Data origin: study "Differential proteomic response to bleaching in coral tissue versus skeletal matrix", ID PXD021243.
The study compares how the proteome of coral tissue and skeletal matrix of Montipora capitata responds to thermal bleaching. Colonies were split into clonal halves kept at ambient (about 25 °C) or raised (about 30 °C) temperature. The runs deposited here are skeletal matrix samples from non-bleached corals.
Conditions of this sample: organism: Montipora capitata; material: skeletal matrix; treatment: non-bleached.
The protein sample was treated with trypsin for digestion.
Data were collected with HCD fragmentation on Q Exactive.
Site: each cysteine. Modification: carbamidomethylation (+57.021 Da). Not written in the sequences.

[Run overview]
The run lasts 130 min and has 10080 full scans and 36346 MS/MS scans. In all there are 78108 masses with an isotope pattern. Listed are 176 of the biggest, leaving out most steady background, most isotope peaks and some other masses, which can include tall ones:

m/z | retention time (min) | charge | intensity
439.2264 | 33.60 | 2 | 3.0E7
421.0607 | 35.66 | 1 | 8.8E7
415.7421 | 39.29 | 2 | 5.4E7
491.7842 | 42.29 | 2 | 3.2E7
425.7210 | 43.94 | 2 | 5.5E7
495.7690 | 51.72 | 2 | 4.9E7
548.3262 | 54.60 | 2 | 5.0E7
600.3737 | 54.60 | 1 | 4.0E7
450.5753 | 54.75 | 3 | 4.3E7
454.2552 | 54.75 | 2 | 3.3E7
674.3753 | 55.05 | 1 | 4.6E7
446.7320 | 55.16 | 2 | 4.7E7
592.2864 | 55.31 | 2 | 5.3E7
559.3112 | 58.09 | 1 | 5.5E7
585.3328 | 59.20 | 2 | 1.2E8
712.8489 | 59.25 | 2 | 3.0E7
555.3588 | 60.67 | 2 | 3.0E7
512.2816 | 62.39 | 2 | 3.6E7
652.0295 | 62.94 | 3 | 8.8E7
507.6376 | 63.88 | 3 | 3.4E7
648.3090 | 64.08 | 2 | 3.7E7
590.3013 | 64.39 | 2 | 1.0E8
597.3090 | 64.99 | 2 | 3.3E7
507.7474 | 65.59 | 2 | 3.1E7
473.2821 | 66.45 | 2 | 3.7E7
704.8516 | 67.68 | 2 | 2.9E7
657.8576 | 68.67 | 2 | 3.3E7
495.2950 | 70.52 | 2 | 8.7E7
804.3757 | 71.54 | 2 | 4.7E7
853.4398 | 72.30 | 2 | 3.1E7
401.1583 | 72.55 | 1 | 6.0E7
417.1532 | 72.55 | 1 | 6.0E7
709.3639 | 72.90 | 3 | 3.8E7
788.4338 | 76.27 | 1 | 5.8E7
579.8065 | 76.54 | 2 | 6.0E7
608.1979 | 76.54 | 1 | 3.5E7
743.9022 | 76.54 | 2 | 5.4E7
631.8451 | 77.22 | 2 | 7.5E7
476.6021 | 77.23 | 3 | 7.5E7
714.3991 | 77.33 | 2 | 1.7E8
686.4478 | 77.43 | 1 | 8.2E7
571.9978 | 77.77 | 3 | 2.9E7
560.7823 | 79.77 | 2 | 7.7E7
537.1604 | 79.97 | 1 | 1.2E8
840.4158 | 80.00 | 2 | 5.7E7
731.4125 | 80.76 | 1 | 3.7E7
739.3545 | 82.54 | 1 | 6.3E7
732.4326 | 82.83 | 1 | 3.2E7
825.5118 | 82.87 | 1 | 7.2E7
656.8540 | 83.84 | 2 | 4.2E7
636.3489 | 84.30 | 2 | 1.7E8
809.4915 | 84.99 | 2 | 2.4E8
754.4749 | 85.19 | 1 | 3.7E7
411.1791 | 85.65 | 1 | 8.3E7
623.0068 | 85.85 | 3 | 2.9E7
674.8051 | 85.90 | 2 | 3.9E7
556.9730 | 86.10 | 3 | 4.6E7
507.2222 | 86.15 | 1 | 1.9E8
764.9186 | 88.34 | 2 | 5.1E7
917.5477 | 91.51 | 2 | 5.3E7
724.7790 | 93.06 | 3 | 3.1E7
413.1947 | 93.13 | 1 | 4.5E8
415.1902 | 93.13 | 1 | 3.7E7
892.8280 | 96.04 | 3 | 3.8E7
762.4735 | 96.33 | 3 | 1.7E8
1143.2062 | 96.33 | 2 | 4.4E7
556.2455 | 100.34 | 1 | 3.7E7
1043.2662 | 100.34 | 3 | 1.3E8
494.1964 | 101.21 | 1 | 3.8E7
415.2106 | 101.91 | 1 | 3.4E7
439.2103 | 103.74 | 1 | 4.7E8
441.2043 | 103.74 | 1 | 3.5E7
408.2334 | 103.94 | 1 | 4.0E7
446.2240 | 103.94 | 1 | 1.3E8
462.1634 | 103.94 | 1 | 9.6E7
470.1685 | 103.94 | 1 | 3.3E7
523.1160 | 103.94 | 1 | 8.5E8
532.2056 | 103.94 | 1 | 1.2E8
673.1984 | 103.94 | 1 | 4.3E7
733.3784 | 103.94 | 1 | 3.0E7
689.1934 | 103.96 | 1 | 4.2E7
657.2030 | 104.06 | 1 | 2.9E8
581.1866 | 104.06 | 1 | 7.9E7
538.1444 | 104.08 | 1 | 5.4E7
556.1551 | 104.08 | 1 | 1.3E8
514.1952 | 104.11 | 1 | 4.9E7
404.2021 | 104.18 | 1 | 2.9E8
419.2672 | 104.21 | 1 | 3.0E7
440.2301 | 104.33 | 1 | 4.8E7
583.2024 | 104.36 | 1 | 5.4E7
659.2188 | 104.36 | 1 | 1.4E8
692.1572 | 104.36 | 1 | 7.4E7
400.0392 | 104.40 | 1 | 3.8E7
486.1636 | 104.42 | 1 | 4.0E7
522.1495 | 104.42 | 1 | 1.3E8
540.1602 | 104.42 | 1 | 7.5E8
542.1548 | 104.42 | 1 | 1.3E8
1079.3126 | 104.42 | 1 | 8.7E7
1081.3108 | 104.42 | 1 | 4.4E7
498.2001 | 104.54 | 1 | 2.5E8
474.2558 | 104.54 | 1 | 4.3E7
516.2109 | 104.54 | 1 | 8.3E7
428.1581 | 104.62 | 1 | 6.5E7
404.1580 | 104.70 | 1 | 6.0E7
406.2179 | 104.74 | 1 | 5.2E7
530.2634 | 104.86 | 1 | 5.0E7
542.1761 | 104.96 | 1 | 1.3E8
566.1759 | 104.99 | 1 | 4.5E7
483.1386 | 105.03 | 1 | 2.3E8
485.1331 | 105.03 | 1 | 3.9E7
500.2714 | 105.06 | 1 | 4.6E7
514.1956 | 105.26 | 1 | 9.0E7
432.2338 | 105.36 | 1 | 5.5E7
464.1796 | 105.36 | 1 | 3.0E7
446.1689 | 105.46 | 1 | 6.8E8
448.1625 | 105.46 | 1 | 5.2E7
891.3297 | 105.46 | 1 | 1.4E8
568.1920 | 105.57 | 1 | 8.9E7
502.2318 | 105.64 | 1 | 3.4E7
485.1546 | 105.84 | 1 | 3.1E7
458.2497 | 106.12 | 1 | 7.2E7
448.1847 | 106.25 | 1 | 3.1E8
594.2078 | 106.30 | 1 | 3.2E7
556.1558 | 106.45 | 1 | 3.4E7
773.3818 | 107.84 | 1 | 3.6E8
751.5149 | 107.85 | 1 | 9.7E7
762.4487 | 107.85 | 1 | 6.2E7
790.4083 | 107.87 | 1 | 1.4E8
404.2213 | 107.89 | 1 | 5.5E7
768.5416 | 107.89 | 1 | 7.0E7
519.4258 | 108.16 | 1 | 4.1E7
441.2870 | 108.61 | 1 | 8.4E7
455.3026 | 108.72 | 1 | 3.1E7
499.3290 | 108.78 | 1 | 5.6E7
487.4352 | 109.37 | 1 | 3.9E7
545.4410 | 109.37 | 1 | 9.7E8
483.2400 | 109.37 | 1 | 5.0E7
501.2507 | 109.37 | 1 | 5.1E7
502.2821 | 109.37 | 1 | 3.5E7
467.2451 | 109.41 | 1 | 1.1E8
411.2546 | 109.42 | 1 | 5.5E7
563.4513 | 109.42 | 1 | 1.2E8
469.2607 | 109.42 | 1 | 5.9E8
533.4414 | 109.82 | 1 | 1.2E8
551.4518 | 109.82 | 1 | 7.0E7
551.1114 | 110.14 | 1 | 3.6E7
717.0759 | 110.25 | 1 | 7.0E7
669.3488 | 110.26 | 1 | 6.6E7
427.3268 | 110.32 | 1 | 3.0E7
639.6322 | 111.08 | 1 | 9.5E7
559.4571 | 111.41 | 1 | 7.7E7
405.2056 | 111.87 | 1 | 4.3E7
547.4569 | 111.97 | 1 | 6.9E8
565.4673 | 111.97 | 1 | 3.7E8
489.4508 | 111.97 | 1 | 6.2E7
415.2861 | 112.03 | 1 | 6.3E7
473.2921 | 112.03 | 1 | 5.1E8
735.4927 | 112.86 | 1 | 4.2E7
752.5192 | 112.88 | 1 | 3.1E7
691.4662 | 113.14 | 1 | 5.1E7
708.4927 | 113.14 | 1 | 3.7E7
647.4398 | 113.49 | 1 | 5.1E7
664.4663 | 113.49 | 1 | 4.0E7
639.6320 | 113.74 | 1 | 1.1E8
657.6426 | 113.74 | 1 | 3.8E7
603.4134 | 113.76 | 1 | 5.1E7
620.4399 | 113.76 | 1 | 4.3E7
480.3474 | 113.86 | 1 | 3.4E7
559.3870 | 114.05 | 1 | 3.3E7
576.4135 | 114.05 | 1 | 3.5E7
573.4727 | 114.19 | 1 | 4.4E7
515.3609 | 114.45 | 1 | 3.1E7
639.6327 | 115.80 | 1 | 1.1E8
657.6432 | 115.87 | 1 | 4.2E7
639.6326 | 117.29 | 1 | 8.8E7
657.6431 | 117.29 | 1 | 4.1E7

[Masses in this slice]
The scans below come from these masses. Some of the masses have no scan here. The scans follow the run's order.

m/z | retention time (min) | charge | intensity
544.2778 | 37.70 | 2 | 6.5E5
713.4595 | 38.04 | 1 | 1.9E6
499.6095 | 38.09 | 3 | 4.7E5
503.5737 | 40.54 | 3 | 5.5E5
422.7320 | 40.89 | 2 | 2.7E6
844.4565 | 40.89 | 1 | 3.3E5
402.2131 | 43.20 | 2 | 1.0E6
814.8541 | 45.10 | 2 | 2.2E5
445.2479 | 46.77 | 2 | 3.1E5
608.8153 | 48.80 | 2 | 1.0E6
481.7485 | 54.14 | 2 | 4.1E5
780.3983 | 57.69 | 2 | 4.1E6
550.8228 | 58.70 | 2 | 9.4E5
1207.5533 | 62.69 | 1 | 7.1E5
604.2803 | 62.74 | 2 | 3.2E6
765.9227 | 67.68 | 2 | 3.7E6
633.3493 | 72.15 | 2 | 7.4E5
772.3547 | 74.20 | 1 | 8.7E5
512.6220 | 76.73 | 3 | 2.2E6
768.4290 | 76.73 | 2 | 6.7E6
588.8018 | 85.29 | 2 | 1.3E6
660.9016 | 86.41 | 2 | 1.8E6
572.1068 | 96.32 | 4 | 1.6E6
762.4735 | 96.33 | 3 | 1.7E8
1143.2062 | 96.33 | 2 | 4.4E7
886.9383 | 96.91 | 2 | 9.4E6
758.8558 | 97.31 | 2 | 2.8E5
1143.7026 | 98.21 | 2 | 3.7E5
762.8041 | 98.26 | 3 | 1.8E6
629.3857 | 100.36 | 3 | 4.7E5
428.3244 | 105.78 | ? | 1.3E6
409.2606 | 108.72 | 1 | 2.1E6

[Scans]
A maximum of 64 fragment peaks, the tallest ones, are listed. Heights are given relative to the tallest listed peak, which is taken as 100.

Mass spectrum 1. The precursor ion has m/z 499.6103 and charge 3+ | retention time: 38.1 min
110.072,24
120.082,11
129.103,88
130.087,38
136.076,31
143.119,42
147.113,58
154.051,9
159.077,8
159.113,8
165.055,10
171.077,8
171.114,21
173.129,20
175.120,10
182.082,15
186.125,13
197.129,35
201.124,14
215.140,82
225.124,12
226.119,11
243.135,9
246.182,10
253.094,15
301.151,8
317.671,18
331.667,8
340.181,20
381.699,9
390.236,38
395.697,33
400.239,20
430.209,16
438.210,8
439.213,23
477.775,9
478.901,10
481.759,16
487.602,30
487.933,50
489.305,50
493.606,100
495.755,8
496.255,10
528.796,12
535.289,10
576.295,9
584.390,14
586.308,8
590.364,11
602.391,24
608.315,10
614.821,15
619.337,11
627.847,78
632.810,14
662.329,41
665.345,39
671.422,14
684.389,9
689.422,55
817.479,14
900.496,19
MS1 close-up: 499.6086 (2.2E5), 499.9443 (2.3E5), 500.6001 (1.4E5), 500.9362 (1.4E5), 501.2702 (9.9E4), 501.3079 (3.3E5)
What it could be:
* ELGKDHQSIVGSVK, probability 99%
Fragment ions: 147.113 = y1+ +K, 246.182 = y2+ +V, 390.236 = y4+ +GS, 489.305 = y5+ +V, 602.391 = y6+ +I, 689.422 = y7+ +S, 817.479 = y8+ +Q, 477.775 = y9++ +H, 535.289 = y10++ +D, 627.847 = y12++ +GK, 684.389 = y13++ +L, 243.135 = b2+ +EL, 129.103 = y1-H2O+, 130.087 = y1-NH3+, 400.239 = y8-H2O++, 619.337 = y12-NH3++, 225.124 = b2-H2O+, 662.329 = b6-H2O+, 331.667 = b6-H2O++, 395.697 = b7-H2O++, 439.213 = b8-H2O++, 495.755 = b9-H2O++, 215.140 = a2+, 493.606 = p-H2O+++, 143.119 = int LG-CO, 171.114 = int LG, 173.129 = int SI-CO, 186.125 = int GK, 201.124 = int SI, 253.094 = int DH, 301.151 = int GKD, 438.210 = int GKDH, 110.072 = imm(H)

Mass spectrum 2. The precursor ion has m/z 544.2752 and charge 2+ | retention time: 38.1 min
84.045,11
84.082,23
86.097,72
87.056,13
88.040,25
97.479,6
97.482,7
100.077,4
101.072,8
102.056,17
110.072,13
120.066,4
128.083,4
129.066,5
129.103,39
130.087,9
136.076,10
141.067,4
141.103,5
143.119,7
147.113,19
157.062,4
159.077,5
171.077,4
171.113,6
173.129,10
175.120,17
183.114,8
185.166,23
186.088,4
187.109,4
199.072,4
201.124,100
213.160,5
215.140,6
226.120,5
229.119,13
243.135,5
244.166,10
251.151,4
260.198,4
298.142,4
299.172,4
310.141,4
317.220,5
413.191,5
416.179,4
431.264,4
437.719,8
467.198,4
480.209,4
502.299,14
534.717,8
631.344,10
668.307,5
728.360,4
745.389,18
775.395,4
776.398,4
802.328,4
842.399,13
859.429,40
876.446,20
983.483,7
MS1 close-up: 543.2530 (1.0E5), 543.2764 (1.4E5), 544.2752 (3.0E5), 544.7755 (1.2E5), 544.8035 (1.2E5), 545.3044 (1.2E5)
What it could be:
* DINNEANGIK, probability 99%
Fragment ions: 147.113 = y1+ +K, 260.198 = y2+ +I, 317.220 = y3+ +G, 431.264 = y4+ +N, 502.299 = y5+ +A, 631.344 = y6+ +E, 745.389 = y7+ +N, 859.429 = y8+ +N, 229.119 = b2+ +DI, 129.103 = y1-H2O+, 130.087 = y1-NH3+, 728.360 = y7-NH3+, 842.399 = y8-NH3+, 88.040 = a1+, 201.124 = a2+, 143.119 = int GI-CO, 171.113 = int GI, 186.088 = int AN, 84.045 = imm(E-H2O), 84.082 = imm(K-NH3), 86.097 = imm(L/I), 87.056 = imm(N), 102.056 = imm(E)

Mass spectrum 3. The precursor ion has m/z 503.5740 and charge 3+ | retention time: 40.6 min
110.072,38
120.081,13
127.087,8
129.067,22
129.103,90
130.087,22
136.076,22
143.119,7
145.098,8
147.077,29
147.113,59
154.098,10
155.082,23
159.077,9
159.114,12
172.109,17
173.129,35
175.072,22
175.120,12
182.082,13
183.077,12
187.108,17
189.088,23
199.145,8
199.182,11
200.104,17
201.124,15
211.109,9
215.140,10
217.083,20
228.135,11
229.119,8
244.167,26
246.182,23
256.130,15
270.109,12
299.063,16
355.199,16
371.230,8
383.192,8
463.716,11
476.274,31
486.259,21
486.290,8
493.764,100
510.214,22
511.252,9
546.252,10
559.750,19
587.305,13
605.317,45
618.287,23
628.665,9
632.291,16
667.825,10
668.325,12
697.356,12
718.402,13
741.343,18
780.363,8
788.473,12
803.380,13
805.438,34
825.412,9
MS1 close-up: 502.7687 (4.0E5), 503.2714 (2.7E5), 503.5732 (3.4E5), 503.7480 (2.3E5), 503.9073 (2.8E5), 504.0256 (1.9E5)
What it could be: none found

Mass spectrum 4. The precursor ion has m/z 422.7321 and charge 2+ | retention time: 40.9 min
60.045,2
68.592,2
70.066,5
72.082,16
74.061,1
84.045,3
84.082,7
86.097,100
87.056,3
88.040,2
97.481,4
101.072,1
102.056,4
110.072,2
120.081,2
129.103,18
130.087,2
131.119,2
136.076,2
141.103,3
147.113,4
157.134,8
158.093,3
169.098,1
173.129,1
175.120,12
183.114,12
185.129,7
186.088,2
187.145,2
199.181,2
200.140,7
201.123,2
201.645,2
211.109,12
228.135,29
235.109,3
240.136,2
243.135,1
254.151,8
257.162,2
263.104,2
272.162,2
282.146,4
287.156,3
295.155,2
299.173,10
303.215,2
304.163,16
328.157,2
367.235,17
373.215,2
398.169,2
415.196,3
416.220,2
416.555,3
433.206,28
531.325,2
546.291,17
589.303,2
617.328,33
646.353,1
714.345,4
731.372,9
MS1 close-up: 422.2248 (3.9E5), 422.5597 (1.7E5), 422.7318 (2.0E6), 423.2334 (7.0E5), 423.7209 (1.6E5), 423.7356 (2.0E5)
What it could be:
* LNALEER, probability 99%
Fragment ions: 175.120 = y1+ +R, 304.163 = y2+ +E, 433.206 = y3+ +E, 546.291 = y4+ +L, 617.328 = y5+ +A, 731.372 = y6+ +N, 228.135 = b2+ +LN, 299.173 = b3+ +A, 158.093 = y1-NH3+, 415.196 = y3-H2O+, 714.345 = y6-NH3+, 211.109 = b2-NH3+, 282.146 = b3-NH3+, 200.140 = a2+, 157.134 = int AL-CO, 185.129 = int AL, 186.088 = int NA, 243.135 = int LE, 84.045 = imm(E-H2O), 86.097 = imm(L/I), 87.056 = imm(N), 102.056 = imm(E)

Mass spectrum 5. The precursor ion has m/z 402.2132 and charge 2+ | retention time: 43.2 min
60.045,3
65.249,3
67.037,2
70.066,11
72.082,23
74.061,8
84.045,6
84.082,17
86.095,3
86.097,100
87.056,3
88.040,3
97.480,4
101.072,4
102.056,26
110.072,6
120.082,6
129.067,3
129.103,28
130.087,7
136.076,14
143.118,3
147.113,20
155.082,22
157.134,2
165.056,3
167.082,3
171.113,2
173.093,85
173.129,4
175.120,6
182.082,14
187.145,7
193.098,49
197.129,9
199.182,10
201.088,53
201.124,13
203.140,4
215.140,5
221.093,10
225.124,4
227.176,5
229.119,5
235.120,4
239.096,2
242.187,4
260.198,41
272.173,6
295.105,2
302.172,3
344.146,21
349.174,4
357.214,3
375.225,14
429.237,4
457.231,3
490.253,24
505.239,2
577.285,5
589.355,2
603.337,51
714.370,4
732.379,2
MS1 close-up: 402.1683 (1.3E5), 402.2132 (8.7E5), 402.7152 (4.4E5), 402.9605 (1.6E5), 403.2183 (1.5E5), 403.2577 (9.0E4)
What it could be:
* AEIDDLK, probability 85%
* AEDLDLK, probability 10%
The fragments do not clearly separate these candidates.
Fragment ions for the leading candidate: 147.113 = y1+ +K, 260.198 = y2+ +L, 375.225 = y3+ +D, 490.253 = y4+ +D, 603.337 = y5+ +I, 302.172 = y5++, 732.379 = y6+ +E, 201.088 = b2+ +AE, 129.103 = y1-H2O+, 130.087 = y1-NH3+, 242.187 = y2-H2O+, 357.214 = y3-H2O+, 714.370 = y6-H2O+, 173.093 = a2+, 201.124 = int ID-CO, 229.119 = int ID, 344.146 = int IDD, 457.231 = int IDDL, 84.045 = imm(E-H2O), 84.082 = imm(K-NH3), 86.097 = imm(L/I), 88.040 = imm(D), 102.056 = imm(E)

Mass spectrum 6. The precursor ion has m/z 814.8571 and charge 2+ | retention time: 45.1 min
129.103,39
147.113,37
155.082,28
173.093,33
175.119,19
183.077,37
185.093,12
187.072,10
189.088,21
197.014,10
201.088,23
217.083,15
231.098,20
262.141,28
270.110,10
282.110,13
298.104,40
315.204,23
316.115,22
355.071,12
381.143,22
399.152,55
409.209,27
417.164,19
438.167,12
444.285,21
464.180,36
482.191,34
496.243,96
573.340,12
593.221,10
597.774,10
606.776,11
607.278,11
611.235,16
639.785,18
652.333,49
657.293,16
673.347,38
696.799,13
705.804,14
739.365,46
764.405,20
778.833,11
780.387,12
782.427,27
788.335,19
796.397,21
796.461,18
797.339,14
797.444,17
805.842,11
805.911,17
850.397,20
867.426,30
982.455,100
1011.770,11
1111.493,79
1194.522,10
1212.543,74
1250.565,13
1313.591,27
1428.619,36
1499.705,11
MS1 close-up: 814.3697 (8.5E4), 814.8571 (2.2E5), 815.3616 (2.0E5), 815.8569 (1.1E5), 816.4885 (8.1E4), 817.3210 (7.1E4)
What it could be:
* EADTTEDQSGVSFDK, probability 99%
Fragment ions: 147.113 = y1+ +K, 262.141 = y2+ +D, 409.209 = y3+ +F, 496.243 = y4+ +S, 652.333 = y6+ +GV, 739.365 = y7+ +S, 867.426 = y8+ +Q, 982.455 = y9+ +D, 1111.493 = y10+ +E, 1212.543 = y11+ +T, 606.776 = y11++, 1313.591 = y12+ +T, 657.293 = y12++, 1428.619 = y13+ +D, 201.088 = b2+ +EA, 316.115 = b3+ +D, 417.164 = b4+ +T, 129.103 = y1-H2O+, 850.397 = y8-NH3+, 1194.522 = y11-H2O+, 597.774 = y11-H2O++, 705.804 = y13-H2O++, 183.077 = b2-H2O+, 298.104 = b3-H2O+, 399.152 = b4-H2O+, 173.093 = a2+, 805.842 = p-H2O++, 187.072 = int AD, 189.088 = int DT-CO, 217.083 = int DT, 231.098 = int TE, 607.278 = y11++ M+1

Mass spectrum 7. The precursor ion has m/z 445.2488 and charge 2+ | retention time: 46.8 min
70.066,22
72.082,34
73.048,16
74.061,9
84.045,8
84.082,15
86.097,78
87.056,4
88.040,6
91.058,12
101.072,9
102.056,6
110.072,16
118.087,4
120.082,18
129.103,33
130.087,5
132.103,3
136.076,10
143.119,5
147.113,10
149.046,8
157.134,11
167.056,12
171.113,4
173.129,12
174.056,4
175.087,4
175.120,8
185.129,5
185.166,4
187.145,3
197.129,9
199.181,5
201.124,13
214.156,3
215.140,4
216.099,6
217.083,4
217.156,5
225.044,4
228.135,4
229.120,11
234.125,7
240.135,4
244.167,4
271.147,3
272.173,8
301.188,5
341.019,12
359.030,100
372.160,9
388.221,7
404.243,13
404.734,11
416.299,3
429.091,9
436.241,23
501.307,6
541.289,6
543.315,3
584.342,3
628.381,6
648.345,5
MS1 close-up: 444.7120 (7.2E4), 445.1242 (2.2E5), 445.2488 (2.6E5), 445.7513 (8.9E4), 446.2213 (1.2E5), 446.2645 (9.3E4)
What it could be:
* QLM(+15.99)LSGPK, probability 85%
Fragment ions: 147.113 = y1+ +K, 244.167 = y2+ +P, 301.188 = y3+ +G, 388.221 = y4+ +S, 501.307 = y5+ +L, 648.345 = y6+ +M(+15.99), 129.103 = y1-H2O+, 130.087 = y1-NH3+, 584.342 = y6-CH4SO+, 372.160 = b3-NH3+, 101.072 = a1+, 214.156 = a2+, 436.241 = p-H2O++, 70.066 = imm(P), 84.045 = imm(Q-NH3), 84.082 = imm(K-NH3), 86.097 = imm(L/I)

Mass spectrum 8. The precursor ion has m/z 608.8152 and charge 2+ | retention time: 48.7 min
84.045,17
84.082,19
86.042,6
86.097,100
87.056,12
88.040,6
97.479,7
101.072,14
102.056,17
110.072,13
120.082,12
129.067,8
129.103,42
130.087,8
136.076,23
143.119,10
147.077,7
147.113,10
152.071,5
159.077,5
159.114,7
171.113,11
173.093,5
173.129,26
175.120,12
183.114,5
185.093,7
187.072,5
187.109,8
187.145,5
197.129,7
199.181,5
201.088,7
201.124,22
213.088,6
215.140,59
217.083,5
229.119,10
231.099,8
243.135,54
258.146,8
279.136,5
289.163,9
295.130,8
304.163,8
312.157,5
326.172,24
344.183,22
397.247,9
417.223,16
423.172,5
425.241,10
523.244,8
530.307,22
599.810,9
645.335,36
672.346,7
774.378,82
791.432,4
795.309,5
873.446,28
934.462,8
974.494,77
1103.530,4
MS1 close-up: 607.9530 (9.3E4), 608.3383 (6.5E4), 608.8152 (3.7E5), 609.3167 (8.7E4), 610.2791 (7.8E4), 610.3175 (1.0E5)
What it could be:
* LETVEDIQNR, probability 99%
Fragment ions: 175.120 = y1+ +R, 289.163 = y2+ +N, 417.223 = y3+ +Q, 530.307 = y4+ +I, 645.335 = y5+ +D, 774.378 = y6+ +E, 873.446 = y7+ +V, 974.494 = y8+ +T, 1103.530 = y9+ +E, 243.135 = b2+ +LE, 344.183 = b3+ +T, 326.172 = b3-H2O+, 425.241 = b4-H2O+, 215.140 = a2+, 599.810 = p-H2O++, 173.129 = int TV-CO, 183.114 = int TV-H2O, 201.124 = int TV, 213.088 = int ET-H2O, 229.119 = int VE, 231.099 = int ET, 84.045 = imm(E-H2O), 86.097 = imm(L/I), 87.056 = imm(N), 88.040 = imm(D), 101.072 = imm(Q), 102.056 = imm(E)

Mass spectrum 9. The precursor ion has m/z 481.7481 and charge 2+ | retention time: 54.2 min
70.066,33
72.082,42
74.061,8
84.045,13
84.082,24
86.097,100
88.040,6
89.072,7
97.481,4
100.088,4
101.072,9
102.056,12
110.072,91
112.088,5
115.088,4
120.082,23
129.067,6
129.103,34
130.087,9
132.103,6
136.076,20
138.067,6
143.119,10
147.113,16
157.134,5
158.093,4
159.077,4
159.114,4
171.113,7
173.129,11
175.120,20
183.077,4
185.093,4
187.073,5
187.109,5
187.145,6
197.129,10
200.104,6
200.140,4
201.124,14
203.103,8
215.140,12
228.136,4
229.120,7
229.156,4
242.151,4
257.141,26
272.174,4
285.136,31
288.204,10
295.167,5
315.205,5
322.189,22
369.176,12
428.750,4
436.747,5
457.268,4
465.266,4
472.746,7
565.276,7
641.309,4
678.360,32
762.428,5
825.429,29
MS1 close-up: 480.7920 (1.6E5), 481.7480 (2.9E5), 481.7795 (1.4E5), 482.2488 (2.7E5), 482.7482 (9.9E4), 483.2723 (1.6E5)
What it could be:
* HFLNEFR, probability 95%
Fragment ions: 175.120 = y1+ +R, 322.189 = y2+ +F, 565.276 = y4+ +NE, 678.360 = y5+ +L, 825.429 = y6+ +F, 285.136 = b2+ +HF, 641.309 = b5+ +LNE, 158.093 = y1-NH3+, 257.141 = a2+, 472.746 = p-H2O++, 200.140 = int LN-CO, 228.136 = int LN, 84.045 = imm(E-H2O), 86.097 = imm(L/I), 102.056 = imm(E), 110.072 = imm(H), 112.088 = imm(R-NH3), 120.082 = imm(F)

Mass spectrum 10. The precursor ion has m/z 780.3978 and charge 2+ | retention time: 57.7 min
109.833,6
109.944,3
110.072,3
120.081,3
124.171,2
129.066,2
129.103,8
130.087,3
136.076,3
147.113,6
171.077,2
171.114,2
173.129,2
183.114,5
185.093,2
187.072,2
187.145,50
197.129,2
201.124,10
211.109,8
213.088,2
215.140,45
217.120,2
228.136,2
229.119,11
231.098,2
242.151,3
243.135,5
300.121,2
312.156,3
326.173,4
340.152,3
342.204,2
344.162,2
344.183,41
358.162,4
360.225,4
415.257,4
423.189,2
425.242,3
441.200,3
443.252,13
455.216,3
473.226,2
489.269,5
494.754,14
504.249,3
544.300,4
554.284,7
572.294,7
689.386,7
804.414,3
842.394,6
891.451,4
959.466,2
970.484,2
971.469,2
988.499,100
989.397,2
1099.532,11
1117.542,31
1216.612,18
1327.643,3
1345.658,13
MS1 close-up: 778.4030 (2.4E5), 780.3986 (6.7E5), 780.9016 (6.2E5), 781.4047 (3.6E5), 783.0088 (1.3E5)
What it could be:
* TLEVEPSDSIENVK, probability 99%
Fragment ions: 147.113 = y1+ +K, 360.225 = y3+ +NV, 489.269 = y4+ +E, 689.386 = y6+ +SI, 804.414 = y7+ +D, 891.451 = y8+ +S, 988.499 = y9+ +P, 494.754 = y9++, 1117.542 = y10+ +E, 1216.612 = y11+ +V, 1345.658 = y12+ +E, 215.140 = b2+ +TL, 344.183 = b3+ +E, 443.252 = b4+ +V, 572.294 = b5+ +E, 129.103 = y1-H2O+, 130.087 = y1-NH3+, 970.484 = y9-H2O+, 971.469 = y9-NH3+, 1099.532 = y10-H2O+, 1327.643 = y12-H2O+, 197.129 = b2-H2O+, 326.173 = b3-H2O+, 425.242 = b4-H2O+, 554.284 = b5-H2O+, 187.145 = a2+, 415.257 = a4+, 544.300 = a5+, 173.129 = int SI-CO, 183.114 = int SI-H2O, 185.093 = int PS, 201.124 = int SI, 211.109 = int EV-H2O, 229.119 = int EV, 243.135 = int LE, 300.121 = int PSD, 340.152 = int EVE-H2O, 342.204 = int LEV, 358.162 = int EVE, 455.216 = int EVEP

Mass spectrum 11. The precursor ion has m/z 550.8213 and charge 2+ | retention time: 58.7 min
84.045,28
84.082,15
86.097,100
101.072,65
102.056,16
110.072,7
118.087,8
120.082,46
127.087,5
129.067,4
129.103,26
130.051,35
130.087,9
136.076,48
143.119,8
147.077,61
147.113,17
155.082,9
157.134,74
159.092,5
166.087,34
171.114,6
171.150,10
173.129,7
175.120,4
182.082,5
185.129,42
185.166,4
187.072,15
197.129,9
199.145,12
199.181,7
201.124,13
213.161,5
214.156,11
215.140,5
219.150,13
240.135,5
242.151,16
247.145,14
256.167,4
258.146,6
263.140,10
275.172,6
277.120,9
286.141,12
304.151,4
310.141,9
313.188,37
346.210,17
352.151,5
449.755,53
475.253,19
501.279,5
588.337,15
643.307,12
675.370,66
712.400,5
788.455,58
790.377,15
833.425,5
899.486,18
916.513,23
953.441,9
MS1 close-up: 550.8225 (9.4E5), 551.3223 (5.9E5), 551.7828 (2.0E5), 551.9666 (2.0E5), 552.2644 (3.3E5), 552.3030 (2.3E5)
What it could be:
* ALQISLEAQK, probability 99%
Fragment ions: 147.113 = y1+ +K, 275.172 = y2+ +Q, 346.210 = y3+ +A, 475.253 = y4+ +E, 588.337 = y5+ +L, 675.370 = y6+ +S, 788.455 = y7+ +I, 916.513 = y8+ +Q, 185.129 = b2+ +AL, 313.188 = b3+ +Q, 129.103 = y1-H2O+, 130.087 = y1-NH3+, 258.146 = y2-NH3+, 899.486 = y8-NH3+, 449.755 = y8-H2O++, 157.134 = a2+, 173.129 = int IS-CO, 201.124 = int IS, 214.156 = int LQ-CO, 242.151 = int LQ, 84.045 = imm(E-H2O), 84.082 = imm(K-NH3), 86.097 = imm(L/I), 101.072 = imm(Q), 102.056 = imm(E)

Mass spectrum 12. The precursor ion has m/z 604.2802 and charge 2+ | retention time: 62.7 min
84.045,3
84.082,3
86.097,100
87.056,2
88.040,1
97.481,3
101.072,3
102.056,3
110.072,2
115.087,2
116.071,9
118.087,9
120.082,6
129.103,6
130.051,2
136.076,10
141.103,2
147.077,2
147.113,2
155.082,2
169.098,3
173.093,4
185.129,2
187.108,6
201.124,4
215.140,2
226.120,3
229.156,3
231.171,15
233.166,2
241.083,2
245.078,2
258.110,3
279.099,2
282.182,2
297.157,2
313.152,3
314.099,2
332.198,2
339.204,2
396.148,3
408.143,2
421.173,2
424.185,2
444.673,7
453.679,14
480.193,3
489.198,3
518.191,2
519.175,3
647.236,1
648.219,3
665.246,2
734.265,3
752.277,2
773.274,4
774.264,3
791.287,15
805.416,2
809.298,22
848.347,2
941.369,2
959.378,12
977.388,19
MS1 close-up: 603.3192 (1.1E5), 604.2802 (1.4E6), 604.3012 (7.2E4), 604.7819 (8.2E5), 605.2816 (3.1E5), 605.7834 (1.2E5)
What it could be:
* QEYDESGPAIV, probability 99%
Fragment ions: 118.087 = y1+ +V, 231.171 = y2+ +I, 258.110 = b2+ +QE, 421.173 = b3+ +Y, 665.246 = b5+ +DE, 752.277 = b6+ +S, 809.298 = b7+ +G, 977.388 = b9+ +PA, 241.083 = b2-NH3+, 518.191 = b4-H2O+, 519.175 = b4-NH3+, 647.236 = b5-H2O+, 648.219 = b5-NH3+, 734.265 = b6-H2O+, 791.287 = b7-H2O+, 959.378 = b9-H2O+, 101.072 = a1+, 141.103 = int PA-CO, 155.082 = int GP, 169.098 = int PA, 185.129 = int AI, 226.120 = int GPA, 245.078 = int DE, 279.099 = int YD, 282.182 = int PAI, 313.152 = int SGPA, 339.204 = int GPAI, 408.143 = int EYD, 84.045 = imm(E-H2O), 86.097 = imm(L/I), 88.040 = imm(D), 102.056 = imm(E), 136.076 = imm(Y)

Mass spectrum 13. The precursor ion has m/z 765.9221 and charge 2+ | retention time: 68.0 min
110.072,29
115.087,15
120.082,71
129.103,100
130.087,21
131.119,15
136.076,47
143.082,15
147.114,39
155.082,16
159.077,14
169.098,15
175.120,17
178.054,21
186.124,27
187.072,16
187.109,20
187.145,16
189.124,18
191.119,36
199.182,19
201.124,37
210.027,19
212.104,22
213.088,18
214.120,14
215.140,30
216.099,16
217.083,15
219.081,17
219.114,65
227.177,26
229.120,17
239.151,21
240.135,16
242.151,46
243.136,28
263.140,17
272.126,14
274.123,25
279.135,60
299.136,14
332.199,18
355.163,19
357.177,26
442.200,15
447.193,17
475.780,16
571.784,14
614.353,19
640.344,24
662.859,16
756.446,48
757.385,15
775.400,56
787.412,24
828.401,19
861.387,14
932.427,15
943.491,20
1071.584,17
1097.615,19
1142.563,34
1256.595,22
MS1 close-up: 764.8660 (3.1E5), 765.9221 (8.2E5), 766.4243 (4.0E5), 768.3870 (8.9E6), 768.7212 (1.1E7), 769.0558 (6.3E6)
What it could be:
* AFIQKPAPPFSGTAV, probability 99%
Fragment ions: 189.124 = y2+ +AV, 775.400 = y8+, 943.491 = y10+ +PA, 1071.584 = y11+ +K, 219.114 = b2+ +AF, 332.199 = b3+ +I, 756.446 = b7+, 475.780 = b9++ +PP, 1097.615 = b10+ +F, 757.385 = y8-H2O+, 662.859 = b13-H2O++, 191.119 = a2+, 120.082 = imm(F)

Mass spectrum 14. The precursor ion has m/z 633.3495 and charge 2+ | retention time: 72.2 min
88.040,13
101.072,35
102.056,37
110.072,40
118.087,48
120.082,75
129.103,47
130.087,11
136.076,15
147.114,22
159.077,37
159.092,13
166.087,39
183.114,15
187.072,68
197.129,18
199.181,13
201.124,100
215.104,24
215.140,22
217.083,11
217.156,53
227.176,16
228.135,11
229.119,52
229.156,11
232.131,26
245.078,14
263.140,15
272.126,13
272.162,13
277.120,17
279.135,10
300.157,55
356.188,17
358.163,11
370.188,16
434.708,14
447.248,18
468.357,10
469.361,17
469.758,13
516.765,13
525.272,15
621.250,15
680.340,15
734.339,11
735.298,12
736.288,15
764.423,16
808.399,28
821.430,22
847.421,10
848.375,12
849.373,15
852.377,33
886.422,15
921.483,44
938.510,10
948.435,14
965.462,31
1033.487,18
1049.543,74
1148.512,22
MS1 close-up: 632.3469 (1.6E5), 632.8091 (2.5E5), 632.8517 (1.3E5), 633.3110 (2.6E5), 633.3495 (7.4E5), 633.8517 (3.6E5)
What it could be:
* DLNSLHQLQVV, probability 99%
Fragment ions: 118.087 = y1+ +V, 217.156 = y2+ +V, 229.119 = b2+ +DL, 680.340 = b6+, 808.399 = b7+ +Q, 921.483 = b8+ +L, 1049.543 = b9+ +Q, 525.272 = b9++, 516.765 = b9-NH3++, 88.040 = a1+, 201.124 = a2+, 101.072 = imm(Q), 110.072 = imm(H)

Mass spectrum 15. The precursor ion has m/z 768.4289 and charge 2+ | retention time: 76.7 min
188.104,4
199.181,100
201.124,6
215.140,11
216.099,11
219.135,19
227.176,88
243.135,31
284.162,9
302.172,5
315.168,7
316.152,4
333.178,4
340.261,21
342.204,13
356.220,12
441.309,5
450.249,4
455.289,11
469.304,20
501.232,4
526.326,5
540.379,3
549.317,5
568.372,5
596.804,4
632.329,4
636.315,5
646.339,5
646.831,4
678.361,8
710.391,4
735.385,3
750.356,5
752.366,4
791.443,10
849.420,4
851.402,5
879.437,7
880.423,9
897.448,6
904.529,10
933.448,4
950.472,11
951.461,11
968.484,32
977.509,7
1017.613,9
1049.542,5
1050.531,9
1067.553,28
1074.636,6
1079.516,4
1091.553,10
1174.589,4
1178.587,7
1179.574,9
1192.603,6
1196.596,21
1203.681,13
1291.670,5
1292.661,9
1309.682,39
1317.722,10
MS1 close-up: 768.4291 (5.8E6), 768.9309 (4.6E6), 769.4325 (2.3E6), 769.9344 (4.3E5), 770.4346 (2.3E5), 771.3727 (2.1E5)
What it could be:
* LILEVAQHLGENTV, probability 99%
Fragment ions: 219.135 = y2+ +TV, 333.178 = y3+ +N, 632.329 = y6+ +LGE, 897.448 = y8+ +QH, 968.484 = y9+ +A, 1067.553 = y10+ +V, 1196.596 = y11+ +E, 1309.682 = y12+ +L, 227.176 = b2+ +LI, 340.261 = b3+ +L, 469.304 = b4+ +E, 568.372 = b5+ +V, 904.529 = b8+ +AQH, 1017.613 = b9+ +L, 1074.636 = b10+ +G, 1203.681 = b11+ +E, 1317.722 = b12+ +N, 201.124 = y2-H2O+, 315.168 = y3-H2O+, 316.152 = y3-NH3+, 501.232 = y5-H2O+, 752.366 = y7-NH3+, 879.437 = y8-H2O+, 880.423 = y8-NH3+, 950.472 = y9-H2O+, 951.461 = y9-NH3+, 1049.542 = y10-H2O+, 1050.531 = y10-NH3+, 1178.587 = y11-H2O+, 1179.574 = y11-NH3+, 1291.670 = y12-H2O+, 1292.661 = y12-NH3+, 646.339 = y12-H2O++, 646.831 = y12-NH3++, 199.181 = a2+, 441.309 = a4+, 540.379 = a5+, 188.104 = int NT-CO, 215.140 = int LE-CO, 216.099 = int NT, 243.135 = int LE, 342.204 = int LEV, 356.220 = int ILE, 450.249 = int AQHL, 455.289 = int ILEV

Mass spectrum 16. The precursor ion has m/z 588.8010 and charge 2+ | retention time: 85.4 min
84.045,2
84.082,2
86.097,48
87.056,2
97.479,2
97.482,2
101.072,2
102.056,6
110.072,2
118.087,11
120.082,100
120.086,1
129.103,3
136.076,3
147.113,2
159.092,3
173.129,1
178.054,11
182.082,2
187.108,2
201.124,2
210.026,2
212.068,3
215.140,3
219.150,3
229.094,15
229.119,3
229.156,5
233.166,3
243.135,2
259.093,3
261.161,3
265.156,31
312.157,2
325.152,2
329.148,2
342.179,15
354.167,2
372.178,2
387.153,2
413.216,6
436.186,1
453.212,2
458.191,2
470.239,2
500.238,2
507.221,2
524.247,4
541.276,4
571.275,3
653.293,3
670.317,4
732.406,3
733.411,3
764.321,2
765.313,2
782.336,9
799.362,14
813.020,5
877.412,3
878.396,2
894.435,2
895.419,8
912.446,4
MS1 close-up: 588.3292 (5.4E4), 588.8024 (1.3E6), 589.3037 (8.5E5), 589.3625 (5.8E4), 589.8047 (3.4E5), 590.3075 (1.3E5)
What it could be:
* NNLAGAEELFV, probability 99%
Fragment ions: 118.087 = y1+ +V, 265.156 = y2+ +F, 229.094 = b2+ +NN, 342.179 = b3+ +L, 413.216 = b4+ +A, 470.239 = b5+ +G, 541.276 = b6+ +A, 670.317 = b7+ +E, 799.362 = b8+ +E, 912.446 = b9+ +L, 212.068 = b2-NH3+, 325.152 = b3-NH3+, 453.212 = b5-NH3+, 524.247 = b6-NH3+, 653.293 = b7-NH3+, 782.336 = b8-NH3+, 894.435 = b9-H2O+, 895.419 = b9-NH3+, 87.056 = a1+, 215.140 = int EL-CO, 233.166 = int LF-CO, 243.135 = int EL, 259.093 = int EE, 261.161 = int LF, 329.148 = int AGAE, 354.167 = int EEL-H2O, 372.178 = int EEL, 387.153 = int GAEE, 84.045 = imm(E-H2O), 86.097 = imm(L/I), 102.056 = imm(E), 120.082 = imm(F)

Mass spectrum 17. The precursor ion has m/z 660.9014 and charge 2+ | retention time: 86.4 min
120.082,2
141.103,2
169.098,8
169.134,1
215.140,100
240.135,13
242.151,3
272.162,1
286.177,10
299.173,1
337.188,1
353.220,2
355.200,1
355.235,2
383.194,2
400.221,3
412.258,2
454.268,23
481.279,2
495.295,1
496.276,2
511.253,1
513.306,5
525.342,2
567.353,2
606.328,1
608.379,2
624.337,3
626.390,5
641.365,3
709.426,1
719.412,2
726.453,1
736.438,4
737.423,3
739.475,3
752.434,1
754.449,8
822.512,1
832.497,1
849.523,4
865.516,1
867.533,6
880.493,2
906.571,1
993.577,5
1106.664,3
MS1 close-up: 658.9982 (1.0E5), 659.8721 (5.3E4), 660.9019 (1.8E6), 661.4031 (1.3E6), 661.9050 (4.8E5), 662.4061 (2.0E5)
What it could be:
* LQTGLQLIPAAPV, probability 98%
Fragment ions: 215.140 = y2+ +PV, 286.177 = y3+ +A, 454.268 = y5+ +PA, 567.353 = y6+ +I, 242.151 = b2+ +LQ, 400.221 = b4+ +TG, 513.306 = b5+ +L, 641.365 = b6+ +Q, 754.449 = b7+ +L, 867.533 = b8+ +I, 1106.664 = b11+ +PAA, 383.194 = b4-NH3+, 495.295 = b5-H2O+, 496.276 = b5-NH3+, 624.337 = b6-NH3+, 736.438 = b7-H2O+, 737.423 = b7-NH3+, 849.523 = b8-H2O+, 726.453 = a7+, 141.103 = int PA-CO, 169.098 = int PA, 240.135 = int PAA, 272.162 = int TGL, 299.173 = int GLQ, 337.188 = int PAAP, 353.220 = int IPAA, 355.235 = int LQL, 412.258 = int GLQL

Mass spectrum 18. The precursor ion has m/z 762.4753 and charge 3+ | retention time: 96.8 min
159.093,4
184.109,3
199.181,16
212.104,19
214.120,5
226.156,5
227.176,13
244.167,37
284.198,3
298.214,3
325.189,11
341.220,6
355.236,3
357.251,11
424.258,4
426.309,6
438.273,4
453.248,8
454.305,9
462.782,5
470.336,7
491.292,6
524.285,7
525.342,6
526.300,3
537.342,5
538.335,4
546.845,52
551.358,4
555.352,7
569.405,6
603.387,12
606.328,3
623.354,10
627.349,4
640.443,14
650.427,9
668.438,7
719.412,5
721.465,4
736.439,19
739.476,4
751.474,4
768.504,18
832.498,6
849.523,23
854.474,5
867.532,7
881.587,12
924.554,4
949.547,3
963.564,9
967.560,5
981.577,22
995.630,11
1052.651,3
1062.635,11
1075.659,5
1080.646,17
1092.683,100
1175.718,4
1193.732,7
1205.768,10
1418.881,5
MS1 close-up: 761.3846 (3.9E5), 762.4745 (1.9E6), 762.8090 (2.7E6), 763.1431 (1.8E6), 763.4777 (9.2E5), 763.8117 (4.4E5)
What it could be:
* LLAGVTIAQGGVLPNIQAVLLPK, probability 99%
Fragment ions: 244.167 = y2+ +PK, 357.251 = y3+ +L, 470.336 = y4+ +L, 569.405 = y5+ +V, 640.443 = y6+ +A, 768.504 = y7+ +Q, 881.587 = y8+ +I, 995.630 = y9+ +N, 1092.683 = y10+ +P, 546.845 = y10++, 1205.768 = y11+ +L, 603.387 = y11++, 1418.881 = y14+ +GGV, 227.176 = b2+ +LL, 298.214 = b3+ +A, 355.236 = b4+ +G, 454.305 = b5+ +V, 555.352 = b6+ +T, 668.438 = b7+ +I, 739.476 = b8+ +A, 867.532 = b9+ +Q, 924.554 = b10+ +G, 981.577 = b11+ +G, 1080.646 = b12+ +V, 1193.732 = b13+ +L, 226.156 = y2-H2O+, 751.474 = y7-NH3+, 1075.659 = y10-NH3+, 538.335 = y10-NH3++, 537.342 = b6-H2O+, 650.427 = b7-H2O+, 721.465 = b8-H2O+, 849.523 = b9-H2O+, 963.564 = b11-H2O+, 1062.635 = b12-H2O+, 1175.718 = b13-H2O+, 199.181 = a2+, 426.309 = a5+, 1052.651 = a12+, 184.109 = int PN-CO, 212.104 = int PN, 214.120 = int GGV, 284.198 = int AVL, 325.189 = int LPN, 341.220 = int LAGV, 424.258 = int VLPN, 438.273 = int LPNI, 453.248 = int PNIQ, 524.285 = int PNIQA, 623.354 = int PNIQAV

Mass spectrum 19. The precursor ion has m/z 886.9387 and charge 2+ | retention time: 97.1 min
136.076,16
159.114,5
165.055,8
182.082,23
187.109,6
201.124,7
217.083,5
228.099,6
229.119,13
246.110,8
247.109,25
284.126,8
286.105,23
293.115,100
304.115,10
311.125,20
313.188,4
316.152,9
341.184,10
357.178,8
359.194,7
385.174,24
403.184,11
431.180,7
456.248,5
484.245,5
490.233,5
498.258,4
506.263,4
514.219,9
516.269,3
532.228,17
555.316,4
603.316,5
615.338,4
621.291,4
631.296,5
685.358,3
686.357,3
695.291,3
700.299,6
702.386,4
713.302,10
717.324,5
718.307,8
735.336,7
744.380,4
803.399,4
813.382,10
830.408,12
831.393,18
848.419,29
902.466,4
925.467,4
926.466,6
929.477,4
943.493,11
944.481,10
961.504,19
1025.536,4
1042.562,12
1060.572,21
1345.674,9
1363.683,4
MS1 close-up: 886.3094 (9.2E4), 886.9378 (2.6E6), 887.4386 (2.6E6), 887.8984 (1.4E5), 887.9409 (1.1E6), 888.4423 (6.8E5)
What it could be:
* SGTIFDNILVTDSVEY, probability 99%
Fragment ions: 182.082 = y1+ +Y, 311.125 = y2+ +E, 713.302 = y6+, 246.110 = b3+ +SGT, 359.194 = b4+ +I, 506.263 = b5+ +F, 621.291 = b6+ +D, 735.336 = b7+ +N, 848.419 = b8+ +I, 961.504 = b9+ +L, 1060.572 = b10+ +V, 1363.683 = b13+ +TDS, 293.115 = y2-H2O+, 695.291 = y6-H2O+, 228.099 = b3-H2O+, 341.184 = b4-H2O+, 717.324 = b7-H2O+, 718.307 = b7-NH3+, 830.408 = b8-H2O+, 831.393 = b8-NH3+, 943.493 = b9-H2O+, 944.481 = b9-NH3+, 1042.562 = b10-H2O+, 1345.674 = b13-H2O+, 159.114 = int SV-CO, 187.109 = int SV, 201.124 = int VT, 217.083 = int TD, 229.119 = int VE, 286.105 = int TDS-H2O, 304.115 = int TDS, 316.152 = int VTD, 403.184 = int VTDS, 431.180 = int DSVE, 456.248 = int DNIL, 490.233 = int IFDN, 136.076 = imm(Y)

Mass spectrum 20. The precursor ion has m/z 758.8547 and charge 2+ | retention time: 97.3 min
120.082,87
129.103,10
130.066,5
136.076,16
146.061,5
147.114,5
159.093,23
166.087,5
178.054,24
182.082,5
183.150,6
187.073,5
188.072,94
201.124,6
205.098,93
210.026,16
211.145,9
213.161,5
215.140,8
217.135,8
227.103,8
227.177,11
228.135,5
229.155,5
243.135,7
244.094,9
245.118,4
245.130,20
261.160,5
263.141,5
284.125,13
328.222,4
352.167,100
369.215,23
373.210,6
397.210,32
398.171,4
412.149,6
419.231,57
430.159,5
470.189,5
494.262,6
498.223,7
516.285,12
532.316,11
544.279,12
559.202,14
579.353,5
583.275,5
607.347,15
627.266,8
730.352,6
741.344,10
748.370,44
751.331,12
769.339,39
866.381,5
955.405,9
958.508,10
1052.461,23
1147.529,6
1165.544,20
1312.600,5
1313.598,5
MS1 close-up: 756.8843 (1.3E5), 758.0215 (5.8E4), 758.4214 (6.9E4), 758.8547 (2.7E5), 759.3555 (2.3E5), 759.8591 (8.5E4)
What it could be:
* ADGGEEPLPEGIFW, probability 99%
Fragment ions: 205.098 = y1+ +W, 352.167 = y2+ +F, 748.370 = y6+, 958.508 = y8+ +PL, 187.073 = b2+ +AD, 244.094 = b3+ +G, 430.159 = b5+ +GE, 559.202 = b6+ +E, 769.339 = b8+ +PL, 1052.461 = b11+ +PEG, 1165.544 = b12+ +I, 412.149 = b5-H2O+, 751.331 = b8-H2O+, 1147.529 = b12-H2O+, 741.344 = a8+, 183.150 = int PL-CO, 211.145 = int PL, 227.103 = int EP, 261.160 = int IF, 284.125 = int PEG, 397.210 = int LPEG, 494.262 = int PLPEG, 544.279 = int PEGIF, 607.347 = int PLPEGI, 120.082 = imm(F), 159.093 = imm(W)

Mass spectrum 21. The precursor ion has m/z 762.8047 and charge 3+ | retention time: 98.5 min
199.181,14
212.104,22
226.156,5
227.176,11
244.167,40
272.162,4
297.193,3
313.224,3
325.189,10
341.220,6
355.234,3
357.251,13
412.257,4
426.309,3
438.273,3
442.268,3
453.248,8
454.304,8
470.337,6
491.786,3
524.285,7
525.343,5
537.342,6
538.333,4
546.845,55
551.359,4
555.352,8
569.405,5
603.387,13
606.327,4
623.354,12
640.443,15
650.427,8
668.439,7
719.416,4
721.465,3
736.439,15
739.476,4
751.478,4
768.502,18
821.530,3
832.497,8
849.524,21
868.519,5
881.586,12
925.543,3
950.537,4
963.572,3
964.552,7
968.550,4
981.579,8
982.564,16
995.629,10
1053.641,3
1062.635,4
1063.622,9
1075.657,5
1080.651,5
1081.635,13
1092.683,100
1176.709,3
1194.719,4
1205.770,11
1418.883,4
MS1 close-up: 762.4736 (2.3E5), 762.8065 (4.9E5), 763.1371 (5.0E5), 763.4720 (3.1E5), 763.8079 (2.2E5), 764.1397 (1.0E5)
Compared with scan 18, this peptide measures about 0.99 Da heavier. The peaks in common include scan 18's y7+, y8+, y9+, y10+, y10++, y11+, y11++ and y14+. Moved by the same mass: that scan's b9+ to 868.519, b10+ to 925.543, b11+ to 982.564, b12+ to 1081.635, b13+ to 1194.719.
What it could be:
* LLAGVTIAQ(+0.98)GGVLPNIQAVLLPK, probability 98%
Fragment ions: 244.167 = y2+ +PK, 357.251 = y3+ +L, 470.337 = y4+ +L, 569.405 = y5+ +V, 640.443 = y6+ +A, 768.502 = y7+ +Q, 881.586 = y8+ +I, 995.629 = y9+ +N, 1092.683 = y10+ +P, 546.845 = y10++, 1205.770 = y11+ +L, 603.387 = y11++, 1418.883 = y14+ +GGV, 227.176 = b2+ +LL, 355.234 = b4+ +AG, 454.304 = b5+ +V, 555.352 = b6+ +T, 668.439 = b7+ +I, 739.476 = b8+ +A, 868.519 = b9+ +Q(+0.98), 925.543 = b10+ +G, 982.564 = b11+ +G, 1081.635 = b12+ +V, 1194.719 = b13+ +L, 226.156 = y2-H2O+, 751.478 = y7-NH3+, 1075.657 = y10-NH3+, 538.333 = y10-NH3++, 537.342 = b6-H2O+, 650.427 = b7-H2O+, 721.465 = b8-H2O+, 964.552 = b11-H2O+, 1063.622 = b12-H2O+, 1176.709 = b13-H2O+, 199.181 = a2+, 426.309 = a5+, 1053.641 = a12+, 212.104 = int PN, 325.189 = int LPN, 341.220 = int LAGV, 412.257 = int IQAV, 438.273 = int LPNI, 453.248 = int PNIQ, 524.285 = int PNIQA, 623.354 = int PNIQAV

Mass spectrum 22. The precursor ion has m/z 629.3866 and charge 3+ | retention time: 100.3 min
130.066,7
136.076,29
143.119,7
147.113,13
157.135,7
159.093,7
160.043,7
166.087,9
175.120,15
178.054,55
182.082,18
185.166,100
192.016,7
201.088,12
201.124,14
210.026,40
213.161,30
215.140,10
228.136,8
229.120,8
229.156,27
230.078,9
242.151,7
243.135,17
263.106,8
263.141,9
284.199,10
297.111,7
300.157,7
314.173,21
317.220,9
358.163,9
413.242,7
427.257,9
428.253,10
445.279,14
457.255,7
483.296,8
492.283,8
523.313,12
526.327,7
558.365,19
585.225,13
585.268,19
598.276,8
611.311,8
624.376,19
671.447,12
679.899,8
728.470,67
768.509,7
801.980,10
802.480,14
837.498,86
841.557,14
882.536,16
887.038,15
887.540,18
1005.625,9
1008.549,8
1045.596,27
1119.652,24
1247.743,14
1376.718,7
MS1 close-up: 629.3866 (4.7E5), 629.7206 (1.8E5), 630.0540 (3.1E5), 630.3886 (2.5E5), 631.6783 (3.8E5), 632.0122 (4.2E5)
What it could be:
* VLAELLKDYIGLIQAVK, probability 99%
Fragment ions: 147.113 = y1+ +K, 317.220 = y3+ +AV, 445.279 = y4+ +Q, 558.365 = y5+ +I, 671.447 = y6+ +L, 728.470 = y7+ +G, 841.557 = y8+ +I, 1119.652 = y10+ +DY, 1247.743 = y11+ +K, 624.376 = y11++, 801.980 = y14++ +ELL, 837.498 = y15++ +A, 213.161 = b2+ +VL, 284.199 = b3+ +A, 413.242 = b4+ +E, 526.327 = b5+ +L, 882.536 = b8+ +LKD, 1045.596 = b9+ +Y, 229.156 = y2-NH3+, 428.253 = y4-NH3+, 185.166 = a2+, 201.088 = int AE, 215.140 = int EL-CO, 242.151 = int IQ, 243.135 = int EL, 314.173 = int LAE, 427.257 = int LAEL, 136.076 = imm(Y), 802.480 = y14++ M+1

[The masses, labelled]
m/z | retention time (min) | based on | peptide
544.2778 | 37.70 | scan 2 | DINNEANGIK
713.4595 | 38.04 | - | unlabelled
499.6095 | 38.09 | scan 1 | ELGKDHQSIVGSVK
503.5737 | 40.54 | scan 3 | unlabelled
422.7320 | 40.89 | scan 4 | LNALEER
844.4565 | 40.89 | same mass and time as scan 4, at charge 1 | LNALEER
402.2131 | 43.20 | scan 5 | AEIDDLK
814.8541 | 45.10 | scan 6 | EADTTEDQSGVSFDK
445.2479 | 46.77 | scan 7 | QLM(+15.99)LSGPK
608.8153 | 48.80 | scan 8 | LETVEDIQNR
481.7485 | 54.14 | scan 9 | HFLNEFR
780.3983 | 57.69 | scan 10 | TLEVEPSDSIENVK
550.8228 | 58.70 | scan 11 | ALQISLEAQK
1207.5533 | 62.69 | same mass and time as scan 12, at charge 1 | QEYDESGPAIV
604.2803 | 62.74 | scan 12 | QEYDESGPAIV
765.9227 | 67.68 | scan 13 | AFIQKPAPPFSGTAV
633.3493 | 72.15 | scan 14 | DLNSLHQLQVV
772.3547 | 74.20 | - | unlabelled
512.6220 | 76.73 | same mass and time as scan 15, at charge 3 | LILEVAQHLGENTV
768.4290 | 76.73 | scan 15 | LILEVAQHLGENTV
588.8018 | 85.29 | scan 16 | NNLAGAEELFV
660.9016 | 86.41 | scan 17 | LQTGLQLIPAAPV
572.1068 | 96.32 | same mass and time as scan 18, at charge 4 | LLAGVTIAQGGVLPNIQAVLLPK
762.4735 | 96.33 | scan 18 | LLAGVTIAQGGVLPNIQAVLLPK
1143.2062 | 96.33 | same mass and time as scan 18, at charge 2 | LLAGVTIAQGGVLPNIQAVLLPK
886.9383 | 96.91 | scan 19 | SGTIFDNILVTDSVEY
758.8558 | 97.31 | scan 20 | ADGGEEPLPEGIFW
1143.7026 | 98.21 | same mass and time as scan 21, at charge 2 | LLAGVTIAQ(+0.98)GGVLPNIQAVLLPK
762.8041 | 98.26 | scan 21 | LLAGVTIAQ(+0.98)GGVLPNIQAVLLPK
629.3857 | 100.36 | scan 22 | VLAELLKDYIGLIQAVK
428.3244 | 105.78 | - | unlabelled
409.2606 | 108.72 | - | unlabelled